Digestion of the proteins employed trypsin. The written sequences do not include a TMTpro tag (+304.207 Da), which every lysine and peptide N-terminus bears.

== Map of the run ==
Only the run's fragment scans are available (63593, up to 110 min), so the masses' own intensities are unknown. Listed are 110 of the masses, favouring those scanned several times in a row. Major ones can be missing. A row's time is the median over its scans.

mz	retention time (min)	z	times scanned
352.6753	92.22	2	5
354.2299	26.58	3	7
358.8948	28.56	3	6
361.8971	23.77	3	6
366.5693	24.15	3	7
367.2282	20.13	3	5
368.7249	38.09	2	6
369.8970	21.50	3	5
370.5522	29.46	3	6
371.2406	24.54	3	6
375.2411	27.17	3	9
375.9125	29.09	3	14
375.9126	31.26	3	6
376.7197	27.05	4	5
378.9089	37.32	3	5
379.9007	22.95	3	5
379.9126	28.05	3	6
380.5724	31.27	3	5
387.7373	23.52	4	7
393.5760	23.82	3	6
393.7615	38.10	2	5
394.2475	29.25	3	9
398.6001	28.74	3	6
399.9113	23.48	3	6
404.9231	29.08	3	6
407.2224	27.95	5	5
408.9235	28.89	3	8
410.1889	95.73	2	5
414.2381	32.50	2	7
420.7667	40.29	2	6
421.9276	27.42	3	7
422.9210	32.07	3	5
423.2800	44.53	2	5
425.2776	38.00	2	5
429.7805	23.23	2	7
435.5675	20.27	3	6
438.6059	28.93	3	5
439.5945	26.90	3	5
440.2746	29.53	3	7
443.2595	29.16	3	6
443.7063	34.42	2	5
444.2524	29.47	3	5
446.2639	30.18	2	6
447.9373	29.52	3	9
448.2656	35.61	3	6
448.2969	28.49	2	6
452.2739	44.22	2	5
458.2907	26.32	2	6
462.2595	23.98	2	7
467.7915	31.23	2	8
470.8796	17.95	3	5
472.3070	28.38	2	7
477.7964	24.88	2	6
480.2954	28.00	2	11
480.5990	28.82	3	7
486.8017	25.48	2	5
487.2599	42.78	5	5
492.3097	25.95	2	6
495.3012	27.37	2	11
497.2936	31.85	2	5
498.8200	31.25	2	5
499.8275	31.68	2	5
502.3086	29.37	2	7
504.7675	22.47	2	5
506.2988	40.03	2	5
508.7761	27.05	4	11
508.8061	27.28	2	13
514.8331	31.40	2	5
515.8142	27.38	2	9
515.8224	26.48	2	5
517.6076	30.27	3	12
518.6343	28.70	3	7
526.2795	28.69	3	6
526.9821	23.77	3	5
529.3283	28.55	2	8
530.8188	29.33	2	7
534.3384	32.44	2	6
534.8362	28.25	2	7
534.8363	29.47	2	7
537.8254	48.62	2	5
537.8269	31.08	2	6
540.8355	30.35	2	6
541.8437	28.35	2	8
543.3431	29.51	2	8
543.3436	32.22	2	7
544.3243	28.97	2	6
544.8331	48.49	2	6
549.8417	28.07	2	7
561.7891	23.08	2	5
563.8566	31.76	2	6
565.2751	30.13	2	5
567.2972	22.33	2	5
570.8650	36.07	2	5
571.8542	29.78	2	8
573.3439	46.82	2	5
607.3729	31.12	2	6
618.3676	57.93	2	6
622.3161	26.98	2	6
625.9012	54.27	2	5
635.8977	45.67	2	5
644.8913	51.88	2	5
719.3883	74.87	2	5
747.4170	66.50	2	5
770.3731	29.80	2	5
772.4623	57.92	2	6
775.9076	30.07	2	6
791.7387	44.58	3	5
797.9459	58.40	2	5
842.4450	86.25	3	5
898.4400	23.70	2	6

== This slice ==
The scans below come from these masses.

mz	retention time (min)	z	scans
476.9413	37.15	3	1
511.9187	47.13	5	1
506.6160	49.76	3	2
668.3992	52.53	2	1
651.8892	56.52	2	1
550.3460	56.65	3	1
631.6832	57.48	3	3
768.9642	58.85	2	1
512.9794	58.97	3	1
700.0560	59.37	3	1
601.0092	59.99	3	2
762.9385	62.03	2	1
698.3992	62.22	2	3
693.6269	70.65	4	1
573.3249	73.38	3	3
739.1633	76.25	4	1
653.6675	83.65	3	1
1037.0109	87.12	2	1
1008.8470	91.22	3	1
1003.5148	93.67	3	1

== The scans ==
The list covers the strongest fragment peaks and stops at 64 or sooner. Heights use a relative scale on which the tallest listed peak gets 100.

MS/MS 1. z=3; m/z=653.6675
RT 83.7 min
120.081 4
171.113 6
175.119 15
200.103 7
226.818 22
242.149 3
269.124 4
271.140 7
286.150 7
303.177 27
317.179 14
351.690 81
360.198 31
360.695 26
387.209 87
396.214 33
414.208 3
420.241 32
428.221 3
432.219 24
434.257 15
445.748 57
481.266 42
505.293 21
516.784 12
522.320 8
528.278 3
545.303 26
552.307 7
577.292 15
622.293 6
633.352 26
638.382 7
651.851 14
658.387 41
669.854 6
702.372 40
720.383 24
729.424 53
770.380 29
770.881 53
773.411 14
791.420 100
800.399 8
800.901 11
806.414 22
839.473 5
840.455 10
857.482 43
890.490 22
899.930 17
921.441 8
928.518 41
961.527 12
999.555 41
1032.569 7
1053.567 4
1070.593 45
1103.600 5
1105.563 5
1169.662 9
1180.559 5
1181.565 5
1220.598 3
Proposed peptide: DYRDAIDALFDANR
Assignment confidence: 90%
Lower-ranked matches: -
Explained peaks:
120.081 4 <immonium F>
171.113 6 <none>
175.119 15 <y1>
200.103 7 <none>
226.818 22 <none>
242.149 3 <none>
269.124 4 <none>
271.140 7 <none>
286.150 7 <none>
303.177 27 <none>
317.179 14 <none>
351.690 81 <none>
360.198 31 <y3>
360.695 26 <none>
387.209 87 <none>
396.214 33 <none>
414.208 3 <none>
420.241 32 <b1>
428.221 3 <none>
432.219 24 <none>
434.257 15 <none>
445.748 57 <none>
481.266 42 <none>
505.293 21 <none>
516.784 12 <none>
522.320 8 <none>
528.278 3 <none>
545.303 26 <none>
552.307 7 <none>
577.292 15 <b7 2+>
622.293 6 <y5>
633.352 26 <none>
638.382 7 <none>
651.851 14 <none>
658.387 41 <none>
669.854 6 <none>
702.372 40 <none>
720.383 24 <none>
729.424 53 <none>
770.380 29 <y13 2+>
770.881 53 <y13 2+ isotope>
773.411 14 <none>
791.420 100 <none>
800.399 8 <b11 2+>
800.901 11 <b11 2+ isotope>
806.414 22 <y7>
839.473 5 <none>
840.455 10 <none>
857.482 43 <none>
890.490 22 <none>
899.930 17 <none>
921.441 8 <y8>
928.518 41 <none>
961.527 12 <none>
999.555 41 <none>
1032.569 7 <none>
1053.567 4 <none>
1070.593 45 <none>
1103.600 5 <none>
1105.563 5 <y10>
1169.662 9 <none>
1180.559 5 <none>
1181.565 5 <none>
1220.598 3 <y11>
Probably mixed in: EAQSAVAAAQALLEQR [z=3] - y2 at 303.177 | y3 at 432.219 | b2 at 505.293 | y4 at 545.303 | b3 at 633.352 | y5 at 658.387 | b4 at 720.383 | y6 at 729.424 | b5 at 791.420 | y7 at 857.482 | b6 at 890.490 | y8 at 928.518 | b7 at 961.527 | y9 at 999.555 | b8 at 1032.569 | y10 at 1070.593 | b9 at 1103.600 | y11 at 1169.662

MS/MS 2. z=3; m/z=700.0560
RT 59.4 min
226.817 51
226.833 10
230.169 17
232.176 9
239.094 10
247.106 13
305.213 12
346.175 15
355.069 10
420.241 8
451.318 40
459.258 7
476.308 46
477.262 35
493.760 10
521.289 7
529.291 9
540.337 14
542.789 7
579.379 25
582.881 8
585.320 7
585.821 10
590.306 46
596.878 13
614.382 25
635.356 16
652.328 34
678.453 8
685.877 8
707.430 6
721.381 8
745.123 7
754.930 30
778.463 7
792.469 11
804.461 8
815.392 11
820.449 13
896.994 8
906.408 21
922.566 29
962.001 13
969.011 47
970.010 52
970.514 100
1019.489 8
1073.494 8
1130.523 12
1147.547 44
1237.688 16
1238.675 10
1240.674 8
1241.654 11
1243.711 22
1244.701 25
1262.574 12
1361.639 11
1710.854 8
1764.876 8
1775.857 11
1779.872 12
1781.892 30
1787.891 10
Proposed peptide: KVDQLSNDVNAMR
Assignment confidence: 99%
Lower-ranked matches: -
Explained peaks:
226.817 51 <none>
226.833 10 <none>
230.169 17 <none>
232.176 9 <none>
239.094 10 <none>
247.106 13 <none>
305.213 12 <whole tag>
346.175 15 <none>
355.069 10 <none>
420.241 8 <none>
451.318 40 <none>
459.258 7 <none>
476.308 46 <b3 2+>
477.262 35 <none>
493.760 10 <none>
521.289 7 <none>
529.291 9 <none>
540.337 14 <b4 2+>
542.789 7 <none>
579.379 25 <none>
582.881 8 <none>
585.320 7 <none>
585.821 10 <none>
590.306 46 <y5>
596.878 13 <b5 2+>
614.382 25 <none>
635.356 16 <none>
652.328 34 <none>
678.453 8 <none>
685.877 8 <none>
707.430 6 <none>
721.381 8 <none>
745.123 7 <none>
754.930 30 <b8 2+>
778.463 7 <none>
792.469 11 <none>
804.461 8 <b9 2+>
815.392 11 <none>
820.449 13 <none>
896.994 8 <b11 2+>
906.408 21 <y8>
922.566 29 <none>
962.001 13 <none>
969.011 47 <none>
970.010 52 <none>
970.514 100 <none>
1019.489 8 <y9>
1073.494 8 <none>
1130.523 12 <y10-NH3>
1147.547 44 <y10>
1237.688 16 <none>
1238.675 10 <none>
1240.674 8 <none>
1241.654 11 <none>
1243.711 22 <none>
1244.701 25 <none>
1262.574 12 <y11>
1361.639 11 <y12>
1710.854 8 <none>
1764.876 8 <none>
1775.857 11 <none>
1779.872 12 <none>
1781.892 30 <none>
1787.891 10 <none>

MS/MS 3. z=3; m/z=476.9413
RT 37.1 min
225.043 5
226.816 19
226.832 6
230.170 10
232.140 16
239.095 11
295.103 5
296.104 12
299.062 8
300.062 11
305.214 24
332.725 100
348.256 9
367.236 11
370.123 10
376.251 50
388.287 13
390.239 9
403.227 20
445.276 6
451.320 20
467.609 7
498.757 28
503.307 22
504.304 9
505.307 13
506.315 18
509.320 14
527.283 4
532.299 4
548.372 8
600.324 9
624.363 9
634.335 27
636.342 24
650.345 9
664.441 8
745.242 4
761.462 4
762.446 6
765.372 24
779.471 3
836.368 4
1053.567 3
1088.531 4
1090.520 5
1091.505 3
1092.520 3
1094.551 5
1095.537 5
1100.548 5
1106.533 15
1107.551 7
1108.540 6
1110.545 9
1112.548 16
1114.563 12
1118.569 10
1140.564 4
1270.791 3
Proposed peptide: no peptide assigned

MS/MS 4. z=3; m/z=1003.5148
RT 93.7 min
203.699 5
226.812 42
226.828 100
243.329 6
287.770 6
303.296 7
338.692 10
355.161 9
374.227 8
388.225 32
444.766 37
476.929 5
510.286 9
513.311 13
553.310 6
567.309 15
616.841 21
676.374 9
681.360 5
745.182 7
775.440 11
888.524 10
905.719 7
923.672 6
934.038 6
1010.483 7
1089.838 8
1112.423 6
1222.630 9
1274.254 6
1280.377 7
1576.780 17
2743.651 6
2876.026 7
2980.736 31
Proposed peptide: AHYVLMNVEAPQEVIDELETTFR
Assignment confidence: 99%
Lower-ranked matches: -
Explained peaks:
203.699 5 <none>
226.812 42 <none>
226.828 100 <none>
243.329 6 <none>
287.770 6 <none>
303.296 7 <none>
338.692 10 <b3 2+>
355.161 9 <int PQE>
374.227 8 <none>
388.225 32 <b4 2+>
444.766 37 <b5 2+>
476.929 5 <none>
510.286 9 <b6 2+>
513.311 13 <b2>
553.310 6 <none>
567.309 15 <b7 2+>
616.841 21 <b8 2+>
676.374 9 <b3>
681.360 5 <b9 2+>
745.182 7 <none>
775.440 11 <b4>
888.524 10 <b5>
905.719 7 <none>
923.672 6 <none>
934.038 6 <none>
1010.483 7 <y8>
1089.838 8 <none>
1112.423 6 <none>
1222.630 9 <y10>
1274.254 6 <none>
1280.377 7 <none>
1576.780 17 <y13>
2743.651 6 <none>
2876.026 7 <none>
2980.736 31 <none>

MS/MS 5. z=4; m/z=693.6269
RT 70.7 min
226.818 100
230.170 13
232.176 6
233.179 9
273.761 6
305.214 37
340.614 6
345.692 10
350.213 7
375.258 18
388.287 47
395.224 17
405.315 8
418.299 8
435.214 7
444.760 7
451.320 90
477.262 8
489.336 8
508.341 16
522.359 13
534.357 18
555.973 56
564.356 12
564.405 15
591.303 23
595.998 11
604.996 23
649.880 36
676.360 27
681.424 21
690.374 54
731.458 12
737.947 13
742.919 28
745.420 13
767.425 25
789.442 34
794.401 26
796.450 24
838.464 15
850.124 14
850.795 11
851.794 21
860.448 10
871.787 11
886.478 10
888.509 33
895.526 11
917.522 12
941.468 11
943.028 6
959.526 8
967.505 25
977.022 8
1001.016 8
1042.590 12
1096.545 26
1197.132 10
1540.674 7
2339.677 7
Proposed peptide: LGYEAEEHKFVDFM(+15.99)K
Assignment confidence: 99%
Lower-ranked matches: -
Explained peaks:
226.818 100 <none>
230.170 13 <none>
232.176 6 <none>
233.179 9 <none>
273.761 6 <none>
305.214 37 <whole tag>
340.614 6 <none>
345.692 10 <none>
350.213 7 <none>
375.258 18 <none>
388.287 47 <none>
395.224 17 <none>
405.315 8 <none>
418.299 8 <b1>
435.214 7 <none>
444.760 7 <none>
451.320 90 <y1>
477.262 8 <none>
489.336 8 <none>
508.341 16 <none>
522.359 13 <none>
534.357 18 <y2-CH4SO>
555.973 56 <b9 3+>
564.356 12 <none>
564.405 15 <none>
591.303 23 <none>
595.998 11 <none>
604.996 23 <b10 3+>
649.880 36 <none>
676.360 27 <b12 3+>
681.424 21 <y3-CH4SO>
690.374 54 <none>
731.458 12 <none>
737.947 13 <none>
742.919 28 <none>
745.420 13 <y3>
767.425 25 <b4>
789.442 34 <none>
794.401 26 <none>
796.450 24 <y4-CH4SO>
838.464 15 <b5>
850.124 14 <none>
850.795 11 <none>
851.794 21 <none>
860.448 10 <y4>
871.787 11 <none>
886.478 10 <none>
888.509 33 <none>
895.526 11 <y5-CH4SO>
917.522 12 <none>
941.468 11 <none>
943.028 6 <none>
959.526 8 <y5>
967.505 25 <b6>
977.022 8 <none>
1001.016 8 <none>
1042.590 12 <y6-CH4SO>
1096.545 26 <b7>
1197.132 10 <none>
1540.674 7 <none>
2339.677 7 <none>

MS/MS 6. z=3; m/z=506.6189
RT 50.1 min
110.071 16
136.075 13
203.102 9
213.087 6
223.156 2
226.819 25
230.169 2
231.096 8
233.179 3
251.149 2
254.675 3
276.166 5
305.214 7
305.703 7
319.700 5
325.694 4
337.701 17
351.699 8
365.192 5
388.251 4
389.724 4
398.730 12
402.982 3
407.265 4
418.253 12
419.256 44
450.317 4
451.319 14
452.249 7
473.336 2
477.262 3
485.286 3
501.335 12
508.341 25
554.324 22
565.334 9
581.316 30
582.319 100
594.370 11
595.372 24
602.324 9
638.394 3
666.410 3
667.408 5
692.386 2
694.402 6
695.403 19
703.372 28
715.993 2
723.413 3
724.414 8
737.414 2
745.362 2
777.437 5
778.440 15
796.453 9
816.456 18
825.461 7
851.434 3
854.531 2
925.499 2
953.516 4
Proposed peptide: M(+15.99)LHLTVEQAR
Assignment confidence: 99%
Lower-ranked matches: -
Explained peaks:
110.071 16 <immonium H>
136.075 13 <none>
203.102 9 <none>
213.087 6 <none>
223.156 2 <none>
226.819 25 <none>
230.169 2 <none>
231.096 8 <none>
233.179 3 <none>
251.149 2 <none>
254.675 3 <none>
276.166 5 <none>
305.214 7 <whole tag>
305.703 7 <none>
319.700 5 <none>
325.694 4 <none>
337.701 17 <none>
351.699 8 <b3 2+>
365.192 5 <none>
388.251 4 <none>
389.724 4 <none>
398.730 12 <none>
402.982 3 <none>
407.265 4 <none>
418.253 12 <none>
419.256 44 <none>
450.317 4 <none>
451.319 14 <none>
452.249 7 <b1>
473.336 2 <none>
477.262 3 <y8 2+>
485.286 3 <prec-CH4SO 3+>
501.335 12 <b2-CH4SO>
508.341 25 <none>
554.324 22 <none>
565.334 9 <b2>
581.316 30 <none>
582.319 100 <none>
594.370 11 <none>
595.372 24 <none>
602.324 9 <y5>
638.394 3 <b3-CH4SO>
666.410 3 <none>
667.408 5 <none>
692.386 2 <none>
694.402 6 <none>
695.403 19 <none>
703.372 28 <y6>
715.993 2 <none>
723.413 3 <none>
724.414 8 <none>
737.414 2 <none>
745.362 2 <none>
777.437 5 <none>
778.440 15 <none>
796.453 9 <none>
816.456 18 <y7>
825.461 7 <none>
851.434 3 <none>
854.531 2 <none>
925.499 2 <none>
953.516 4 <y8>

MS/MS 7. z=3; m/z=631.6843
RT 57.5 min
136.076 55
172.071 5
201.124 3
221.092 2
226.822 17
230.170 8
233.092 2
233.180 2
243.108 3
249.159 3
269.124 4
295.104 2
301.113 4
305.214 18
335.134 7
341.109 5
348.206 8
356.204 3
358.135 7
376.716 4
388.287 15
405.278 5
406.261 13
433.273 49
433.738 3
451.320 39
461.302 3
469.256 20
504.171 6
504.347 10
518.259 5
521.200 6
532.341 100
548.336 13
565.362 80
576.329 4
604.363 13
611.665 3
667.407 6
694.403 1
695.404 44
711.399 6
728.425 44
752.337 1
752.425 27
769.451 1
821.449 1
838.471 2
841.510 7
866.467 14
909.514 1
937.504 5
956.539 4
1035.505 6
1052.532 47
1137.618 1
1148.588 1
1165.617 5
Proposed peptide: QVYGNAN(+0.98)LYNK
Assignment confidence: 99%
Lower-ranked matches: -
Explained peaks:
136.076 55 <immonium Y>
172.071 5 <int GN>
201.124 3 <none>
221.092 2 <int YG>
226.822 17 <none>
230.170 8 <none>
233.092 2 <none>
233.180 2 <none>
243.108 3 <int GNA>
249.159 3 <none>
269.124 4 <none>
295.104 2 <none>
301.113 4 <int NAN(+0.98)>
305.214 18 <whole tag>
335.134 7 <int YGN>
341.109 5 <none>
348.206 8 <none>
356.204 3 <y3-NH3 2+>
358.135 7 <int GNAN(+0.98)>
376.716 4 <none>
388.287 15 <none>
405.278 5 <a1>
406.261 13 <none>
433.273 49 <b1>
433.738 3 <none>
451.320 39 <y1>
461.302 3 <none>
469.256 20 <none>
504.171 6 <none>
504.347 10 <a2>
518.259 5 <none>
521.200 6 <none>
532.341 100 <b2>
548.336 13 <y2-NH3>
565.362 80 <y2>
576.329 4 <none>
604.363 13 <none>
611.665 3 <none>
667.407 6 <a3>
694.403 1 <none>
695.404 44 <b3>
711.399 6 <y3-NH3>
728.425 44 <y3>
752.337 1 <none>
752.425 27 <b4>
769.451 1 <none>
821.449 1 <none>
838.471 2 <a5>
841.510 7 <y4>
866.467 14 <b5>
909.514 1 <a6>
937.504 5 <b6>
956.539 4 <y5>
1035.505 6 <b7-NH3>
1052.532 47 <b7>
1137.618 1 <a8>
1148.588 1 <b8-NH3>
1165.617 5 <b8>

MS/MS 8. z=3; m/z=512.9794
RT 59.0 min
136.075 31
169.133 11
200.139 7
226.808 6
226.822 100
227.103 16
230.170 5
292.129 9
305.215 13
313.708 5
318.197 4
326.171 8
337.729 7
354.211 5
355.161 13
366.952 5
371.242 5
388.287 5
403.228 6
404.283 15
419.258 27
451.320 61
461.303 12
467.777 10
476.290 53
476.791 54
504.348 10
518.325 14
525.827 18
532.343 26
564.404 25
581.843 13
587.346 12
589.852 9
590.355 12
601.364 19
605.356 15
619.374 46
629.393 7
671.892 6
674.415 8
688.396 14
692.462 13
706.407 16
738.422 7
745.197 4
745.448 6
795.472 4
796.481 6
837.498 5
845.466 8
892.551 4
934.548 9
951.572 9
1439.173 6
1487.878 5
Proposed peptide: NLSPEQLK
Assignment confidence: 99%
Lower-ranked matches: -
Explained peaks:
136.075 31 <none>
169.133 11 <none>
200.139 7 <none>
226.808 6 <none>
226.822 100 <none>
227.103 16 <none>
230.170 5 <none>
292.129 9 <none>
305.215 13 <whole tag>
313.708 5 <none>
318.197 4 <none>
326.171 8 <none>
337.729 7 <none>
354.211 5 <none>
355.161 13 <int PEQ>
366.952 5 <none>
371.242 5 <none>
388.287 5 <none>
403.228 6 <none>
404.283 15 <none>
419.258 27 <b1>
451.320 61 <y1>
461.303 12 <none>
467.777 10 <none>
476.290 53 <none>
476.791 54 <none>
504.348 10 <a2>
518.325 14 <none>
525.827 18 <none>
532.343 26 <b2>
564.404 25 <y2>
581.843 13 <none>
587.346 12 <none>
589.852 9 <none>
590.355 12 <none>
601.364 19 <b3-H2O>
605.356 15 <none>
619.374 46 <b3>
629.393 7 <none>
671.892 6 <none>
674.415 8 <none>
688.396 14 <none>
692.462 13 <y3>
706.407 16 <none>
738.422 7 <none>
745.197 4 <none>
745.448 6 <none>
795.472 4 <none>
796.481 6 <none>
837.498 5 <none>
845.466 8 <b5>
892.551 4 <none>
934.548 9 <none>
951.572 9 <none>
1439.173 6 <none>
1487.878 5 <none>
Probably mixed in: VGGSTYQVPVEVRPVR [z=4] - y3 at 371.242 | b2 at 461.303 | b3 at 518.325 | b4 at 605.356 | b5 at 706.407 | y8 at 951.572

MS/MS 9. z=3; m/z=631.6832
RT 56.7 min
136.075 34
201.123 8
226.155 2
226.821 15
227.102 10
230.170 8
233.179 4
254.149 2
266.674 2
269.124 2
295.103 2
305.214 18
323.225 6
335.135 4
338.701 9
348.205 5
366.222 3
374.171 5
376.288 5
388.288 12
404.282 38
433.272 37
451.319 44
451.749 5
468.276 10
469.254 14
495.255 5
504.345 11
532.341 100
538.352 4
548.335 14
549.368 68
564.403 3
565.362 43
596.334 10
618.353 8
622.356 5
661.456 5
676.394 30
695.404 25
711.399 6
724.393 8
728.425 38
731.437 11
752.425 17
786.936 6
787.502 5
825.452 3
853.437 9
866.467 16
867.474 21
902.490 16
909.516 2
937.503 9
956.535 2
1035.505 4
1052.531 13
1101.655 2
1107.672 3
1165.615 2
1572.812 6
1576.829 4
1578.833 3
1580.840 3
The same precursor as scan 7. Shared peaks include scan 7's b5, b6, b7, b8, y1, y2, y3 and y5.
Proposed peptide: QVYGNAN(+0.98)LYNK
Assignment confidence: 99%
Lower-ranked matches: -
Explained peaks:
136.075 34 <immonium Y>
201.123 8 <none>
226.155 2 <none>
226.821 15 <none>
227.102 10 <none>
230.170 8 <none>
233.179 4 <none>
254.149 2 <none>
266.674 2 <none>
269.124 2 <none>
295.103 2 <none>
305.214 18 <whole tag>
323.225 6 <none>
335.135 4 <int YGN>
338.701 9 <none>
348.205 5 <none>
366.222 3 <none>
374.171 5 <none>
376.288 5 <none>
388.288 12 <none>
404.282 38 <none>
433.272 37 <b1>
451.319 44 <y1>
451.749 5 <none>
468.276 10 <none>
469.254 14 <none>
495.255 5 <none>
504.345 11 <a2>
532.341 100 <b2>
538.352 4 <none>
548.335 14 <y2-NH3>
549.368 68 <none>
564.403 3 <none>
565.362 43 <y2>
596.334 10 <none>
618.353 8 <none>
622.356 5 <none>
661.456 5 <none>
676.394 30 <none>
695.404 25 <b3>
711.399 6 <y3-NH3>
724.393 8 <none>
728.425 38 <y3>
731.437 11 <none>
752.425 17 <b4>
786.936 6 <none>
787.502 5 <none>
825.452 3 <none>
853.437 9 <none>
866.467 16 <b5>
867.474 21 <none>
902.490 16 <none>
909.516 2 <a6>
937.503 9 <b6>
956.535 2 <y5>
1035.505 4 <b7-NH3>
1052.531 13 <b7>
1101.655 2 <none>
1107.672 3 <none>
1165.615 2 <b8>
1572.812 6 <none>
1576.829 4 <none>
1578.833 3 <none>
1580.840 3 <none>

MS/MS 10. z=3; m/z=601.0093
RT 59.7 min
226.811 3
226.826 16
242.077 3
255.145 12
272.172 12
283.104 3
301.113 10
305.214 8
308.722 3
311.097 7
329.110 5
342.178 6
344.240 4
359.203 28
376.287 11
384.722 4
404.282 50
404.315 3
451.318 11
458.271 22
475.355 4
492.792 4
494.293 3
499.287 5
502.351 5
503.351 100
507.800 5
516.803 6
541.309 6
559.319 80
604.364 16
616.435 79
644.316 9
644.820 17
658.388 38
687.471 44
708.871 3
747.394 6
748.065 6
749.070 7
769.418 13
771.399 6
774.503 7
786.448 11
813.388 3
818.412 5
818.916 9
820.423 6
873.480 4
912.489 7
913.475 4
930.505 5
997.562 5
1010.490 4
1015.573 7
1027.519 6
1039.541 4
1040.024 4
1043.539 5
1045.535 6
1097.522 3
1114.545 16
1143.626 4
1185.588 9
Proposed peptide: VVLASN(-17.03)GSQVTVSPR
Assignment confidence: 75%
Lower-ranked matches: other [25%]
Explained peaks:
226.811 3 <none>
226.826 16 <none>
242.077 3 <int SN(-17.03)G>
255.145 12 <y2-NH3>
272.172 12 <y2>
283.104 3 <none>
301.113 10 <none>
305.214 8 <whole tag>
308.722 3 <none>
311.097 7 <none>
329.110 5 <int SN(-17.03)GS>
342.178 6 <y3-NH3>
344.240 4 <none>
359.203 28 <y3>
376.287 11 <a1>
384.722 4 <y7-H2O 2+>
404.282 50 <b1>
404.315 3 <none>
451.318 11 <none>
458.271 22 <y4>
475.355 4 <a2>
492.792 4 <none>
494.293 3 <none>
499.287 5 <none>
502.351 5 <none>
503.351 100 <b2>
507.800 5 <none>
516.803 6 <none>
541.309 6 <y5-H2O>
559.319 80 <y5>
604.364 16 <none>
616.435 79 <b3>
644.316 9 <none>
644.820 17 <none>
658.388 38 <y6>
687.471 44 <b4>
708.871 3 <none>
747.394 6 <none>
748.065 6 <none>
749.070 7 <none>
769.418 13 <y7-NH3>
771.399 6 <none>
774.503 7 <b5>
786.448 11 <y7>
813.388 3 <none>
818.412 5 <none>
818.916 9 <none>
820.423 6 <none>
873.480 4 <y8>
912.489 7 <y9-H2O>
913.475 4 <y9-NH3>
930.505 5 <y9>
997.562 5 <b8-H2O>
1010.490 4 <y10-NH3>
1015.573 7 <b8>
1027.519 6 <y10>
1039.541 4 <none>
1040.024 4 <none>
1043.539 5 <none>
1045.535 6 <none>
1097.522 3 <y11-NH3>
1114.545 16 <y11>
1143.626 4 <b9>
1185.588 9 <y12>

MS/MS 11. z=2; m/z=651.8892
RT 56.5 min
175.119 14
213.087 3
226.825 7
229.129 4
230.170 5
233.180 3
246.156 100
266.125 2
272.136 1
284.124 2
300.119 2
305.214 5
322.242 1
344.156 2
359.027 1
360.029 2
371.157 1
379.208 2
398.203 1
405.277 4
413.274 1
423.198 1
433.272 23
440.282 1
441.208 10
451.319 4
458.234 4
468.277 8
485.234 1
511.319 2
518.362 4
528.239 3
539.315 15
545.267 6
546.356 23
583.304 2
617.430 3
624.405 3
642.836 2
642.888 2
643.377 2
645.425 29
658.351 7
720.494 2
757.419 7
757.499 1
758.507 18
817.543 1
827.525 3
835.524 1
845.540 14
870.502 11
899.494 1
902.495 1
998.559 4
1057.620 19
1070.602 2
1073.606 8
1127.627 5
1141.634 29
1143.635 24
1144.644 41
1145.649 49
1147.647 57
Proposed peptide: QLVLSPDAR
Assignment confidence: 99%
Lower-ranked matches: -
Explained peaks:
175.119 14 <y1>
213.087 3 <int PD>
226.825 7 <none>
229.129 4 <y2-NH3>
230.170 5 <none>
233.180 3 <none>
246.156 100 <y2>
266.125 2 <none>
272.136 1 <none>
284.124 2 <int PDA>
300.119 2 <int SPD>
305.214 5 <whole tag>
322.242 1 <none>
344.156 2 <y3-NH3>
359.027 1 <none>
360.029 2 <none>
371.157 1 <int SPDA>
379.208 2 <none>
398.203 1 <none>
405.277 4 <a1>
413.274 1 <int LVLS>
423.198 1 <none>
433.272 23 <b1>
440.282 1 <none>
441.208 10 <y4-NH3>
451.319 4 <none>
458.234 4 <y4>
468.277 8 <none>
485.234 1 <none>
511.319 2 <none>
518.362 4 <a2>
528.239 3 <y5-NH3>
539.315 15 <none>
545.267 6 <y5>
546.356 23 <b2>
583.304 2 <none>
617.430 3 <a3>
624.405 3 <none>
642.836 2 <none>
642.888 2 <prec-H2O 2+>
643.377 2 <prec-NH3 2+>
645.425 29 <b3>
658.351 7 <y6>
720.494 2 <none>
757.419 7 <y7>
757.499 1 <none>
758.507 18 <b4>
817.543 1 <a5>
827.525 3 <b5-H2O>
835.524 1 <none>
845.540 14 <b5>
870.502 11 <y8>
899.494 1 <none>
902.495 1 <none>
998.559 4 <none>
1057.620 19 <b7>
1070.602 2 <none>
1073.606 8 <none>
1127.627 5 <none>
1141.634 29 <none>
1143.635 24 <none>
1144.644 41 <none>
1145.649 49 <none>
1147.647 57 <none>

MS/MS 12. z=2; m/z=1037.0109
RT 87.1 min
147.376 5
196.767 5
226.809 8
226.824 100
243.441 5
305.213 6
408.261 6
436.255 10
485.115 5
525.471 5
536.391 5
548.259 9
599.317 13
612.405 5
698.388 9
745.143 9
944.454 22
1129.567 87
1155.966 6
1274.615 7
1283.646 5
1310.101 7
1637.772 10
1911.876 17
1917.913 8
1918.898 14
Proposed peptide: MYVMDPLELEAMGNR
Assignment confidence: 90%
Lower-ranked matches: -
Explained peaks:
147.376 5 <none>
196.767 5 <none>
226.809 8 <none>
226.824 100 <none>
243.441 5 <none>
305.213 6 <whole tag>
408.261 6 <a1>
436.255 10 <b1>
485.115 5 <none>
525.471 5 <none>
536.391 5 <none>
548.259 9 <y5>
599.317 13 <b2>
612.405 5 <none>
698.388 9 <b3>
745.143 9 <none>
944.454 22 <b5>
1129.567 87 <y10>
1155.966 6 <none>
1274.615 7 <none>
1283.646 5 <b8>
1310.101 7 <none>
1637.772 10 <y14>
1911.876 17 <none>
1917.913 8 <none>
1918.898 14 <none>

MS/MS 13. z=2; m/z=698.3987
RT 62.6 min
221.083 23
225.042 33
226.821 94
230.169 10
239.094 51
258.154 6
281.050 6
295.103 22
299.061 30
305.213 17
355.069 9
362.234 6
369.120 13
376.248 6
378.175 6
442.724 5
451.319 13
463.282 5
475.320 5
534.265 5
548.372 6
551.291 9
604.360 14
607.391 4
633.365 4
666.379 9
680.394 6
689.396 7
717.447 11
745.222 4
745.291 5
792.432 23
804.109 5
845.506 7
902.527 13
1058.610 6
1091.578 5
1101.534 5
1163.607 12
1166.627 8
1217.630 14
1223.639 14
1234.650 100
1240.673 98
Proposed peptide: GLELQGVGYR
Assignment confidence: 90%
Lower-ranked matches: -
Explained peaks:
221.083 23 <none>
225.042 33 <none>
226.821 94 <none>
230.169 10 <none>
239.094 51 <none>
258.154 6 <none>
281.050 6 <none>
295.103 22 <none>
299.061 30 <none>
305.213 17 <whole tag>
355.069 9 <none>
362.234 6 <b1>
369.120 13 <none>
376.248 6 <none>
378.175 6 <y3-NH3>
442.724 5 <none>
451.319 13 <none>
463.282 5 <none>
475.320 5 <b2>
534.265 5 <y5-NH3>
548.372 6 <none>
551.291 9 <y5>
604.360 14 <b3>
607.391 4 <none>
633.365 4 <none>
666.379 9 <none>
680.394 6 <none>
689.396 7 <prec-H2O 2+>
717.447 11 <b4>
745.222 4 <none>
745.291 5 <none>
792.432 23 <y7>
804.109 5 <none>
845.506 7 <b5>
902.527 13 <b6>
1058.610 6 <b8>
1091.578 5 <none>
1101.534 5 <none>
1163.607 12 <none>
1166.627 8 <none>
1217.630 14 <none>
1223.639 14 <none>
1234.650 100 <none>
1240.673 98 <none>

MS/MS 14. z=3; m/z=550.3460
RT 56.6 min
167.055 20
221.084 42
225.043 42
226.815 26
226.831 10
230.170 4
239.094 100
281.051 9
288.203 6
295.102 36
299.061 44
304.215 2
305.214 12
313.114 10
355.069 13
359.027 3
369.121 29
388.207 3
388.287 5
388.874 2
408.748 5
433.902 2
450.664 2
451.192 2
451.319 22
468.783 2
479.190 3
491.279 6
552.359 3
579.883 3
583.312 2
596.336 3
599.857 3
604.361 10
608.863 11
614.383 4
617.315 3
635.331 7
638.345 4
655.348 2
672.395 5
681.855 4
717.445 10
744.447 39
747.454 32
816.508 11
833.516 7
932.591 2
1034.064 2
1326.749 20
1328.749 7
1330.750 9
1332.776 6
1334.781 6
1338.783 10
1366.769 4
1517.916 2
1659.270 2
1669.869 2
Proposed peptide: GELLVPERK
Assignment confidence: 90%
Lower-ranked matches: -
Explained peaks:
167.055 20 <none>
221.084 42 <none>
225.043 42 <none>
226.815 26 <none>
226.831 10 <none>
230.170 4 <none>
239.094 100 <none>
281.051 9 <none>
288.203 6 <none>
295.102 36 <none>
299.061 44 <none>
304.215 2 <y2 2+>
305.214 12 <whole tag>
313.114 10 <none>
355.069 13 <none>
359.027 3 <none>
369.121 29 <none>
388.207 3 <none>
388.287 5 <none>
388.874 2 <none>
408.748 5 <y4-NH3 2+>
433.902 2 <none>
450.664 2 <none>
451.192 2 <none>
451.319 22 <y1>
468.783 2 <none>
479.190 3 <none>
491.279 6 <b2>
552.359 3 <none>
579.883 3 <y7 2+>
583.312 2 <none>
596.336 3 <none>
599.857 3 <b8 2+>
604.361 10 <b3>
608.863 11 <none>
614.383 4 <none>
617.315 3 <none>
635.331 7 <none>
638.345 4 <none>
655.348 2 <none>
672.395 5 <none>
681.855 4 <none>
717.445 10 <b4>
744.447 39 <none>
747.454 32 <none>
816.508 11 <b5>
833.516 7 <y4>
932.591 2 <y5>
1034.064 2 <none>
1326.749 20 <none>
1328.749 7 <none>
1330.750 9 <none>
1332.776 6 <none>
1334.781 6 <none>
1338.783 10 <none>
1366.769 4 <none>
1517.916 2 <none>
1659.270 2 <none>
1669.869 2 <none>

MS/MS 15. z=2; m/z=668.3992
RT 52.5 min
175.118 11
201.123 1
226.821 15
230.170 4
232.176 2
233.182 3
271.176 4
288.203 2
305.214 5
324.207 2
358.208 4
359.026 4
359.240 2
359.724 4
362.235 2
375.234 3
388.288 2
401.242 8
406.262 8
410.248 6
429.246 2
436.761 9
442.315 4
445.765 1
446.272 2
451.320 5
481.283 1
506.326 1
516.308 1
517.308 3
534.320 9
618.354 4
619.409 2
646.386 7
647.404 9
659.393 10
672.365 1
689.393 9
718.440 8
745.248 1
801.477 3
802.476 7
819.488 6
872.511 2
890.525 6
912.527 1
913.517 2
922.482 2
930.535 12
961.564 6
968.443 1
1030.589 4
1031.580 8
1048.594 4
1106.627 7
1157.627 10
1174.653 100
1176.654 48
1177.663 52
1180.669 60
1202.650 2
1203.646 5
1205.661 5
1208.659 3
Proposed peptide: TQLATAASLR
Assignment confidence: 99%
Lower-ranked matches: -
Explained peaks:
175.118 11 <y1>
201.123 1 <none>
226.821 15 <none>
230.170 4 <none>
232.176 2 <none>
233.182 3 <none>
271.176 4 <y2-NH3>
288.203 2 <y2>
305.214 5 <whole tag>
324.207 2 <none>
358.208 4 <y3-NH3>
359.026 4 <none>
359.240 2 <none>
359.724 4 <none>
362.235 2 <none>
375.234 3 <y3>
388.288 2 <none>
401.242 8 <none>
406.262 8 <b1>
410.248 6 <none>
429.246 2 <y4-NH3>
436.761 9 <none>
442.315 4 <none>
445.765 1 <none>
446.272 2 <y4>
451.320 5 <none>
481.283 1 <none>
506.326 1 <a2>
516.308 1 <b2-H2O>
517.308 3 <y5>
534.320 9 <b2>
618.354 4 <y6>
619.409 2 <a3>
646.386 7 <none>
647.404 9 <b3>
659.393 10 <prec-H2O 2+>
672.365 1 <y7-NH3>
689.393 9 <y7>
718.440 8 <b4>
745.248 1 <none>
801.477 3 <b5-H2O>
802.476 7 <y8>
819.488 6 <b5>
872.511 2 <b6-H2O>
890.525 6 <b6>
912.527 1 <y9-H2O>
913.517 2 <y9-NH3>
922.482 2 <none>
930.535 12 <y9>
961.564 6 <b7>
968.443 1 <none>
1030.589 4 <b8-H2O>
1031.580 8 <none>
1048.594 4 <b8>
1106.627 7 <none>
1157.627 10 <none>
1174.653 100 <none>
1176.654 48 <none>
1177.663 52 <none>
1180.669 60 <none>
1202.650 2 <none>
1203.646 5 <none>
1205.661 5 <none>
1208.659 3 <none>

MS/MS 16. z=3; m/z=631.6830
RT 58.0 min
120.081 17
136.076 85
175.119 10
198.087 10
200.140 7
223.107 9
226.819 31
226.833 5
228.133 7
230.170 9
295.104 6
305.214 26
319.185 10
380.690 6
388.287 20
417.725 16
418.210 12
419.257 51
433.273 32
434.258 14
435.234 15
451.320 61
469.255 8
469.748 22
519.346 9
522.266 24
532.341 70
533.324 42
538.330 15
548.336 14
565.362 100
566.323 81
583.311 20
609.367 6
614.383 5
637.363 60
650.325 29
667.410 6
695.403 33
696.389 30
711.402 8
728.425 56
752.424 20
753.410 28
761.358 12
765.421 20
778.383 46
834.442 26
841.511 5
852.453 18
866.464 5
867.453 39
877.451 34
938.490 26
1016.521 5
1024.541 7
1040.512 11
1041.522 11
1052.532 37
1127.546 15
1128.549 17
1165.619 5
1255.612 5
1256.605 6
The same precursor as scan 9. A modification may sit on another residue here, which would move the fragments between the two sites. The peaks in common include scan 9's b2, b3, b4, b7, b8, y1, y2 and y3.
Proposed peptide: QVYGN(+0.98)ANLYNK
Assignment confidence: 65%
Lower-ranked matches: Q(+0.98)VYGNANLYNK [35%]
Explained peaks for the first candidate:
120.081 17 <none>
136.076 85 <immonium Y>
175.119 10 <none>
198.087 10 <none>
200.140 7 <none>
223.107 9 <none>
226.819 31 <none>
226.833 5 <none>
228.133 7 <none>
230.170 9 <none>
295.104 6 <none>
305.214 26 <whole tag>
319.185 10 <none>
380.690 6 <none>
388.287 20 <none>
417.725 16 <none>
418.210 12 <none>
419.257 51 <none>
433.273 32 <b1>
434.258 14 <none>
435.234 15 <none>
451.320 61 <y1>
469.255 8 <none>
469.748 22 <none>
519.346 9 <none>
522.266 24 <none>
532.341 70 <b2>
533.324 42 <none>
538.330 15 <none>
548.336 14 <y2-NH3>
565.362 100 <y2>
566.323 81 <none>
583.311 20 <none>
609.367 6 <none>
614.383 5 <none>
637.363 60 <none>
650.325 29 <none>
667.410 6 <a3>
695.403 33 <b3>
696.389 30 <none>
711.402 8 <y3-NH3>
728.425 56 <y3>
752.424 20 <b4>
753.410 28 <none>
761.358 12 <none>
765.421 20 <none>
778.383 46 <none>
834.442 26 <none>
841.511 5 <y4>
852.453 18 <none>
866.464 5 <none>
867.453 39 <b5>
877.451 34 <none>
938.490 26 <b6>
1016.521 5 <none>
1024.541 7 <a7>
1040.512 11 <none>
1041.522 11 <none>
1052.532 37 <b7>
1127.546 15 <none>
1128.549 17 <none>
1165.619 5 <b8>
1255.612 5 <none>
1256.605 6 <none>

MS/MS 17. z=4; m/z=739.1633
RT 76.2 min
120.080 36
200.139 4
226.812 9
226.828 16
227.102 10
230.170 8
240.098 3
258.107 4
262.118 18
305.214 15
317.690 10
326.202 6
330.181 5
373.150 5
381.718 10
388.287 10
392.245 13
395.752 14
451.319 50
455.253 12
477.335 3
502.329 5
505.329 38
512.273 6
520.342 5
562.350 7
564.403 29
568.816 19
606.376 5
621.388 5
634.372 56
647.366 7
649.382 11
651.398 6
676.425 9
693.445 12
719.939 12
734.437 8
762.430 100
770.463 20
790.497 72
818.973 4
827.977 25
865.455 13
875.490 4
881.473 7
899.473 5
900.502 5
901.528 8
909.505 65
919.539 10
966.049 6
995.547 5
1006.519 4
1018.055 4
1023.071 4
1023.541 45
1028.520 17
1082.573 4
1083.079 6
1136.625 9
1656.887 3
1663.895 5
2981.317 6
Proposed peptide: SLEQFNIYDTSKEPEIK
Assignment confidence: 99%
Lower-ranked matches: -
Explained peaks:
120.080 36 <immonium F>
200.139 4 <none>
226.812 9 <none>
226.828 16 <none>
227.102 10 <int EP>
230.170 8 <none>
240.098 3 <int EQ-H2O>
258.107 4 <int EQ>
262.118 18 <int FN>
305.214 15 <whole tag>
317.690 10 <none>
326.202 6 <none>
330.181 5 <none>
373.150 5 <none>
381.718 10 <none>
388.287 10 <none>
392.245 13 <b1>
395.752 14 <y4 2+>
451.319 50 <y1>
455.253 12 <none>
477.335 3 <a2>
502.329 5 <int SK-H2O>
505.329 38 <b2>
512.273 6 <none>
520.342 5 <int SK>
562.350 7 <int KE>
564.403 29 <y2>
568.816 19 <none>
606.376 5 <a3>
621.388 5 <int TSK>
634.372 56 <b3>
647.366 7 <none>
649.382 11 <int SKE>
651.398 6 <none>
676.425 9 <y6 2+>
693.445 12 <y3>
719.939 12 <y7 2+>
734.437 8 <a4>
762.430 100 <b4>
770.463 20 <y8 2+>
790.497 72 <y4>
818.973 4 <y9-H2O 2+>
827.977 25 <y9 2+>
865.455 13 <none>
875.490 4 <none>
881.473 7 <none>
899.473 5 <none>
900.502 5 <y10-H2O 2+>
901.528 8 <y5-H2O>
909.505 65 <b5>
919.539 10 <y5>
966.049 6 <y11 2+>
995.547 5 <a6>
1006.519 4 <b6-NH3>
1018.055 4 <b12 2+>
1023.071 4 <y12 2+>
1023.541 45 <b6>
1028.520 17 <none>
1082.573 4 <b13 2+>
1083.079 6 <b13 2+ isotope>
1136.625 9 <b7>
1656.887 3 <none>
1663.895 5 <none>
2981.317 6 <none>

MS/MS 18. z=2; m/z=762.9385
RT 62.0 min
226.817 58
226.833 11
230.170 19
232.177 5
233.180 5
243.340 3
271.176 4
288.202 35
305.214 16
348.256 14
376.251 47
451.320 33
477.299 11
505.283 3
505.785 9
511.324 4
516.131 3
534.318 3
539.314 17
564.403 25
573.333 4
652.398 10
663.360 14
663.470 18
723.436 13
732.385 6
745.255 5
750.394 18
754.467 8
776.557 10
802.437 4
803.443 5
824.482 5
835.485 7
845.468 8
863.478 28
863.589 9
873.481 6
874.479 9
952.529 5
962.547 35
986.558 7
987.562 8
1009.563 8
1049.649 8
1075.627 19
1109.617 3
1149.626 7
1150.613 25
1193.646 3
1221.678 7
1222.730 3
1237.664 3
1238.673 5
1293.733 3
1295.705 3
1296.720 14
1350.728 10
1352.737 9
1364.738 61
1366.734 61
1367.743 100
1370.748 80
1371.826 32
Proposed peptide: AYLATQGVEIR
Assignment confidence: 99%
Lower-ranked matches: -
Explained peaks:
226.817 58 <none>
226.833 11 <none>
230.170 19 <none>
232.177 5 <none>
233.180 5 <none>
243.340 3 <none>
271.176 4 <y2-NH3>
288.202 35 <y2>
305.214 16 <whole tag>
348.256 14 <a1>
376.251 47 <b1>
451.320 33 <none>
477.299 11 <none>
505.283 3 <none>
505.785 9 <none>
511.324 4 <a2>
516.131 3 <none>
534.318 3 <none>
539.314 17 <b2>
564.403 25 <none>
573.333 4 <y5>
652.398 10 <b3>
663.360 14 <none>
663.470 18 <none>
723.436 13 <b4>
732.385 6 <none>
745.255 5 <none>
750.394 18 <none>
754.467 8 <none>
776.557 10 <none>
802.437 4 <y7>
803.443 5 <none>
824.482 5 <b5>
835.485 7 <none>
845.468 8 <none>
863.478 28 <none>
863.589 9 <none>
873.481 6 <y8>
874.479 9 <none>
952.529 5 <none>
962.547 35 <none>
986.558 7 <y9>
987.562 8 <y9 isotope>
1009.563 8 <b7>
1049.649 8 <none>
1075.627 19 <none>
1109.617 3 <none>
1149.626 7 <y10>
1150.613 25 <none>
1193.646 3 <none>
1221.678 7 <none>
1222.730 3 <none>
1237.664 3 <b9>
1238.673 5 <none>
1293.733 3 <none>
1295.705 3 <none>
1296.720 14 <none>
1350.728 10 <none>
1352.737 9 <none>
1364.738 61 <none>
1366.734 61 <none>
1367.743 100 <none>
1370.748 80 <none>
1371.826 32 <none>
Probably mixed in: ATGESIVLK [z=2] - y1 at 451.320 | b2 at 477.299 | b3 at 534.318 | y2 at 564.403 | b4 at 663.360 | y3 at 663.470 | b5 at 750.394 | y4 at 776.557 | b6 at 863.478 | y5 at 863.589 | b7 at 962.547 | y7 at 1049.649 | b8 at 1075.627

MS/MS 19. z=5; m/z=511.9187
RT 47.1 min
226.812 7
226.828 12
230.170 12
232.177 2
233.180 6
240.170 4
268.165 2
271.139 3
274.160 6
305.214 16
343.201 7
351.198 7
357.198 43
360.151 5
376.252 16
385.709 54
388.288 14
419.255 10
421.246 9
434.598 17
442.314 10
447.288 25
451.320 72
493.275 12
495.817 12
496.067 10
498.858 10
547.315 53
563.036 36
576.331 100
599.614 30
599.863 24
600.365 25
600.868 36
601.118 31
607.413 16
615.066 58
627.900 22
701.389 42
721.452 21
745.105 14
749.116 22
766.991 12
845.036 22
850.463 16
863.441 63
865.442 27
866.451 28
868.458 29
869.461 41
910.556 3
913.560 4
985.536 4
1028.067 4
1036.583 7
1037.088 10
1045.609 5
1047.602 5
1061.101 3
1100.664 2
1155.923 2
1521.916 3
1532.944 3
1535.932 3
Proposed peptide: AAEHGVKEEIKK
Assignment confidence: 99%
Lower-ranked matches: -
Explained peaks:
226.812 7 <none>
226.828 12 <none>
230.170 12 <none>
232.177 2 <none>
233.180 6 <none>
240.170 4 <none>
268.165 2 <none>
271.139 3 <none>
274.160 6 <none>
305.214 16 <whole tag>
343.201 7 <none>
351.198 7 <none>
357.198 43 <b4 2+>
360.151 5 <none>
376.252 16 <b1>
385.709 54 <b5 2+>
388.288 14 <none>
419.255 10 <none>
421.246 9 <none>
434.598 17 <b7 3+>
442.314 10 <y2 2+>
447.288 25 <b2>
451.320 72 <y1>
493.275 12 <none>
495.817 12 <none>
496.067 10 <none>
498.858 10 <y3 2+>
547.315 53 <none>
563.036 36 <y6 3+>
576.331 100 <b3>
599.614 30 <none>
599.863 24 <none>
600.365 25 <none>
600.868 36 <none>
601.118 31 <none>
607.413 16 <none>
615.066 58 <y8 3+>
627.900 22 <y5 2+>
701.389 42 <none>
721.452 21 <none>
745.105 14 <none>
749.116 22 <none>
766.991 12 <none>
845.036 22 <none>
850.463 16 <none>
863.441 63 <none>
865.442 27 <none>
866.451 28 <none>
868.458 29 <none>
869.461 41 <none>
910.556 3 <none>
913.560 4 <none>
985.536 4 <none>
1028.067 4 <none>
1036.583 7 <none>
1037.088 10 <none>
1045.609 5 <none>
1047.602 5 <none>
1061.101 3 <none>
1100.664 2 <none>
1155.923 2 <none>
1521.916 3 <none>
1532.944 3 <none>
1535.932 3 <none>
Probably mixed in: NQPGINGVK [z=3] - b2 at 547.315 | y3 at 607.413 | b4 at 701.389 | y4 at 721.452 | b7 at 985.536

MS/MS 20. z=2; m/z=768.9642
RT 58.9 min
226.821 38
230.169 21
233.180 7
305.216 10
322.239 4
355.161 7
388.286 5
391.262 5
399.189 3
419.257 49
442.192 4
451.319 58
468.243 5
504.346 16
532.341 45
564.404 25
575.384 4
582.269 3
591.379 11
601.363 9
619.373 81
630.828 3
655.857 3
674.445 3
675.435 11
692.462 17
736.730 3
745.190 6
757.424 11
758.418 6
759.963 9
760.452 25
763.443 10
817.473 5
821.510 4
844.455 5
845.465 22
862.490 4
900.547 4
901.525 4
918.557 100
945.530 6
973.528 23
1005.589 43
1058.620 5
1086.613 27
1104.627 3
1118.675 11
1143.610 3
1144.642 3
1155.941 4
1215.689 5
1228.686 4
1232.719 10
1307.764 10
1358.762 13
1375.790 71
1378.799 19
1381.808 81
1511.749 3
Same neutral mass as scan 8, at another charge and at about the same time. Shared peaks include scan 8's b1, b2, b3, b5, y1, y2 and y3.
Proposed peptide: NLSPEQLK
Assignment confidence: 99%
Lower-ranked matches: -
Explained peaks:
226.821 38 <none>
230.169 21 <none>
233.180 7 <none>
305.216 10 <whole tag>
322.239 4 <none>
355.161 7 <int PEQ>
388.286 5 <none>
391.262 5 <a1>
399.189 3 <none>
419.257 49 <b1>
442.192 4 <int SPEQ>
451.319 58 <y1>
468.243 5 <int PEQL>
504.346 16 <a2>
532.341 45 <b2>
564.404 25 <y2>
575.384 4 <none>
582.269 3 <none>
591.379 11 <a3>
601.363 9 <b3-H2O>
619.373 81 <b3>
630.828 3 <none>
655.857 3 <none>
674.445 3 <none>
675.435 11 <y3-NH3>
692.462 17 <y3>
736.730 3 <none>
745.190 6 <none>
757.424 11 <none>
758.418 6 <none>
759.963 9 <prec-H2O 2+>
760.452 25 <prec-NH3 2+>
763.443 10 <none>
817.473 5 <a5>
821.510 4 <y4>
844.455 5 <none>
845.465 22 <b5>
862.490 4 <none>
900.547 4 <y5-H2O>
901.525 4 <y5-NH3>
918.557 100 <y5>
945.530 6 <a6>
973.528 23 <b6>
1005.589 43 <y6>
1058.620 5 <a7>
1086.613 27 <b7>
1104.627 3 <none>
1118.675 11 <y7>
1143.610 3 <none>
1144.642 3 <none>
1155.941 4 <none>
1215.689 5 <none>
1228.686 4 <none>
1232.719 10 <none>
1307.764 10 <none>
1358.762 13 <none>
1375.790 71 <none>
1378.799 19 <none>
1381.808 81 <none>
1511.749 3 <none>

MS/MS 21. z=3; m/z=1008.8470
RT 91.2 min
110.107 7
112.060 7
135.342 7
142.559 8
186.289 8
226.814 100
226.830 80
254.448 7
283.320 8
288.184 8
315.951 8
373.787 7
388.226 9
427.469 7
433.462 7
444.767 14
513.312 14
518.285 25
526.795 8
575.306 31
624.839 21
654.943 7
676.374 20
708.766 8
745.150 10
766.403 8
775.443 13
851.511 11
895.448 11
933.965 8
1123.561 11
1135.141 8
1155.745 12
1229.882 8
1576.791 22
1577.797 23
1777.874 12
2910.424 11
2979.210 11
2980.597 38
Compared with scan 4, the neutral mass is about 16.00 Da heavier. The peaks in common include that scan's b2, b3, b4, b4 2+, b5 2+ and y13. Shifted by that mass, divided by the ion's charge: that scan's b6 2+ to 518.285, b7 2+ to 575.306, b8 2+ to 624.839.
Proposed peptide: AHYVLM(+15.99)NVEAPQEVIDELETTFR
Assignment confidence: 99%
Lower-ranked matches: -
Explained peaks:
110.107 7 <none>
112.060 7 <none>
135.342 7 <none>
142.559 8 <none>
186.289 8 <none>
226.814 100 <none>
226.830 80 <none>
254.448 7 <none>
283.320 8 <none>
288.184 8 <none>
315.951 8 <none>
373.787 7 <none>
388.226 9 <b4 2+>
427.469 7 <none>
433.462 7 <none>
444.767 14 <b5 2+>
513.312 14 <b2>
518.285 25 <b6 2+>
526.795 8 <none>
575.306 31 <b7 2+>
624.839 21 <b8 2+>
654.943 7 <none>
676.374 20 <b3>
708.766 8 <none>
745.150 10 <none>
766.403 8 <y6>
775.443 13 <b4>
851.511 11 <none>
895.448 11 <y7>
933.965 8 <none>
1123.561 11 <y9>
1135.141 8 <none>
1155.745 12 <none>
1229.882 8 <none>
1576.791 22 <y13>
1577.797 23 <y13 isotope>
1777.874 12 <none>
2910.424 11 <none>
2979.210 11 <none>
2980.597 38 <none>

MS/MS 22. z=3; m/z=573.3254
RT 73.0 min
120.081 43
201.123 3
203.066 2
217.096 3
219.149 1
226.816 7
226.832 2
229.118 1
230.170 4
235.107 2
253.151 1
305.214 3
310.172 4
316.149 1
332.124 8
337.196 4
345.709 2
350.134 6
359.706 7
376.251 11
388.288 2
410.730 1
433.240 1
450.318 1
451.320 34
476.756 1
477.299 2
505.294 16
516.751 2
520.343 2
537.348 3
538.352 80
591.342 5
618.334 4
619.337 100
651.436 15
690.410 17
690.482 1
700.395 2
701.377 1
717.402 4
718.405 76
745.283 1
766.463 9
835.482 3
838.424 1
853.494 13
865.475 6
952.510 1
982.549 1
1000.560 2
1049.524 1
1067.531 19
Proposed peptide: AENVFSDLSK
Assignment confidence: 99%
Lower-ranked matches: -
Explained peaks:
120.081 43 <immonium F>
201.123 3 <int LS>
203.066 2 <int SD>
217.096 3 <int FS-H2O>
219.149 1 <none>
226.816 7 <none>
226.832 2 <none>
229.118 1 <int DL>
230.170 4 <none>
235.107 2 <int FS>
253.151 1 <none>
305.214 3 <whole tag>
310.172 4 <none>
316.149 1 <int SDL>
332.124 8 <int FSD-H2O>
337.196 4 <none>
345.709 2 <none>
350.134 6 <int FSD>
359.706 7 <none>
376.251 11 <b1>
388.288 2 <none>
410.730 1 <none>
433.240 1 <none>
450.318 1 <none>
451.320 34 <y1>
476.756 1 <none>
477.299 2 <a2>
505.294 16 <b2>
516.751 2 <none>
520.343 2 <y2-H2O>
537.348 3 <none>
538.352 80 <y2>
591.342 5 <a3>
618.334 4 <none>
619.337 100 <b3>
651.436 15 <y3>
690.410 17 <a4>
690.482 1 <none>
700.395 2 <b4-H2O>
701.377 1 <b4-NH3>
717.402 4 <none>
718.405 76 <b4>
745.283 1 <none>
766.463 9 <y4>
835.482 3 <y5-H2O>
838.424 1 <none>
853.494 13 <y5>
865.475 6 <b5>
952.510 1 <b6>
982.549 1 <y6-H2O>
1000.560 2 <y6>
1049.524 1 <b7-H2O>
1067.531 19 <b7>

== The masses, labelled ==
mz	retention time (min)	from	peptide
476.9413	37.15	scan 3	no label
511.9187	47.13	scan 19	AAEHGVKEEIKK
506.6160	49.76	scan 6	M(+15.99)LHLTVEQAR
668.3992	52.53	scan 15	TQLATAASLR
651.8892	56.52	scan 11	QLVLSPDAR
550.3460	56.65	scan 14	GELLVPERK
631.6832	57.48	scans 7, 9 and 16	QVYGNAN(+0.98)LYNK
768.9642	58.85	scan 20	NLSPEQLK
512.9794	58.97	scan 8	NLSPEQLK
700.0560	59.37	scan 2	KVDQLSNDVNAMR
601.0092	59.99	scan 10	VVLASN(-17.03)GSQVTVSPR (uncertain)
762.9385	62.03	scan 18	AYLATQGVEIR
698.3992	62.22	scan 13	GLELQGVGYR
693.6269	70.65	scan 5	LGYEAEEHKFVDFM(+15.99)K
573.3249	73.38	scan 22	AENVFSDLSK
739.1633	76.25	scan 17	SLEQFNIYDTSKEPEIK
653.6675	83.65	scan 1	DYRDAIDALFDANR
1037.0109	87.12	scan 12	MYVMDPLELEAMGNR
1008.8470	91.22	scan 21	AHYVLM(+15.99)NVEAPQEVIDELETTFR
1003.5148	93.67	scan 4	AHYVLMNVEAPQEVIDELETTFR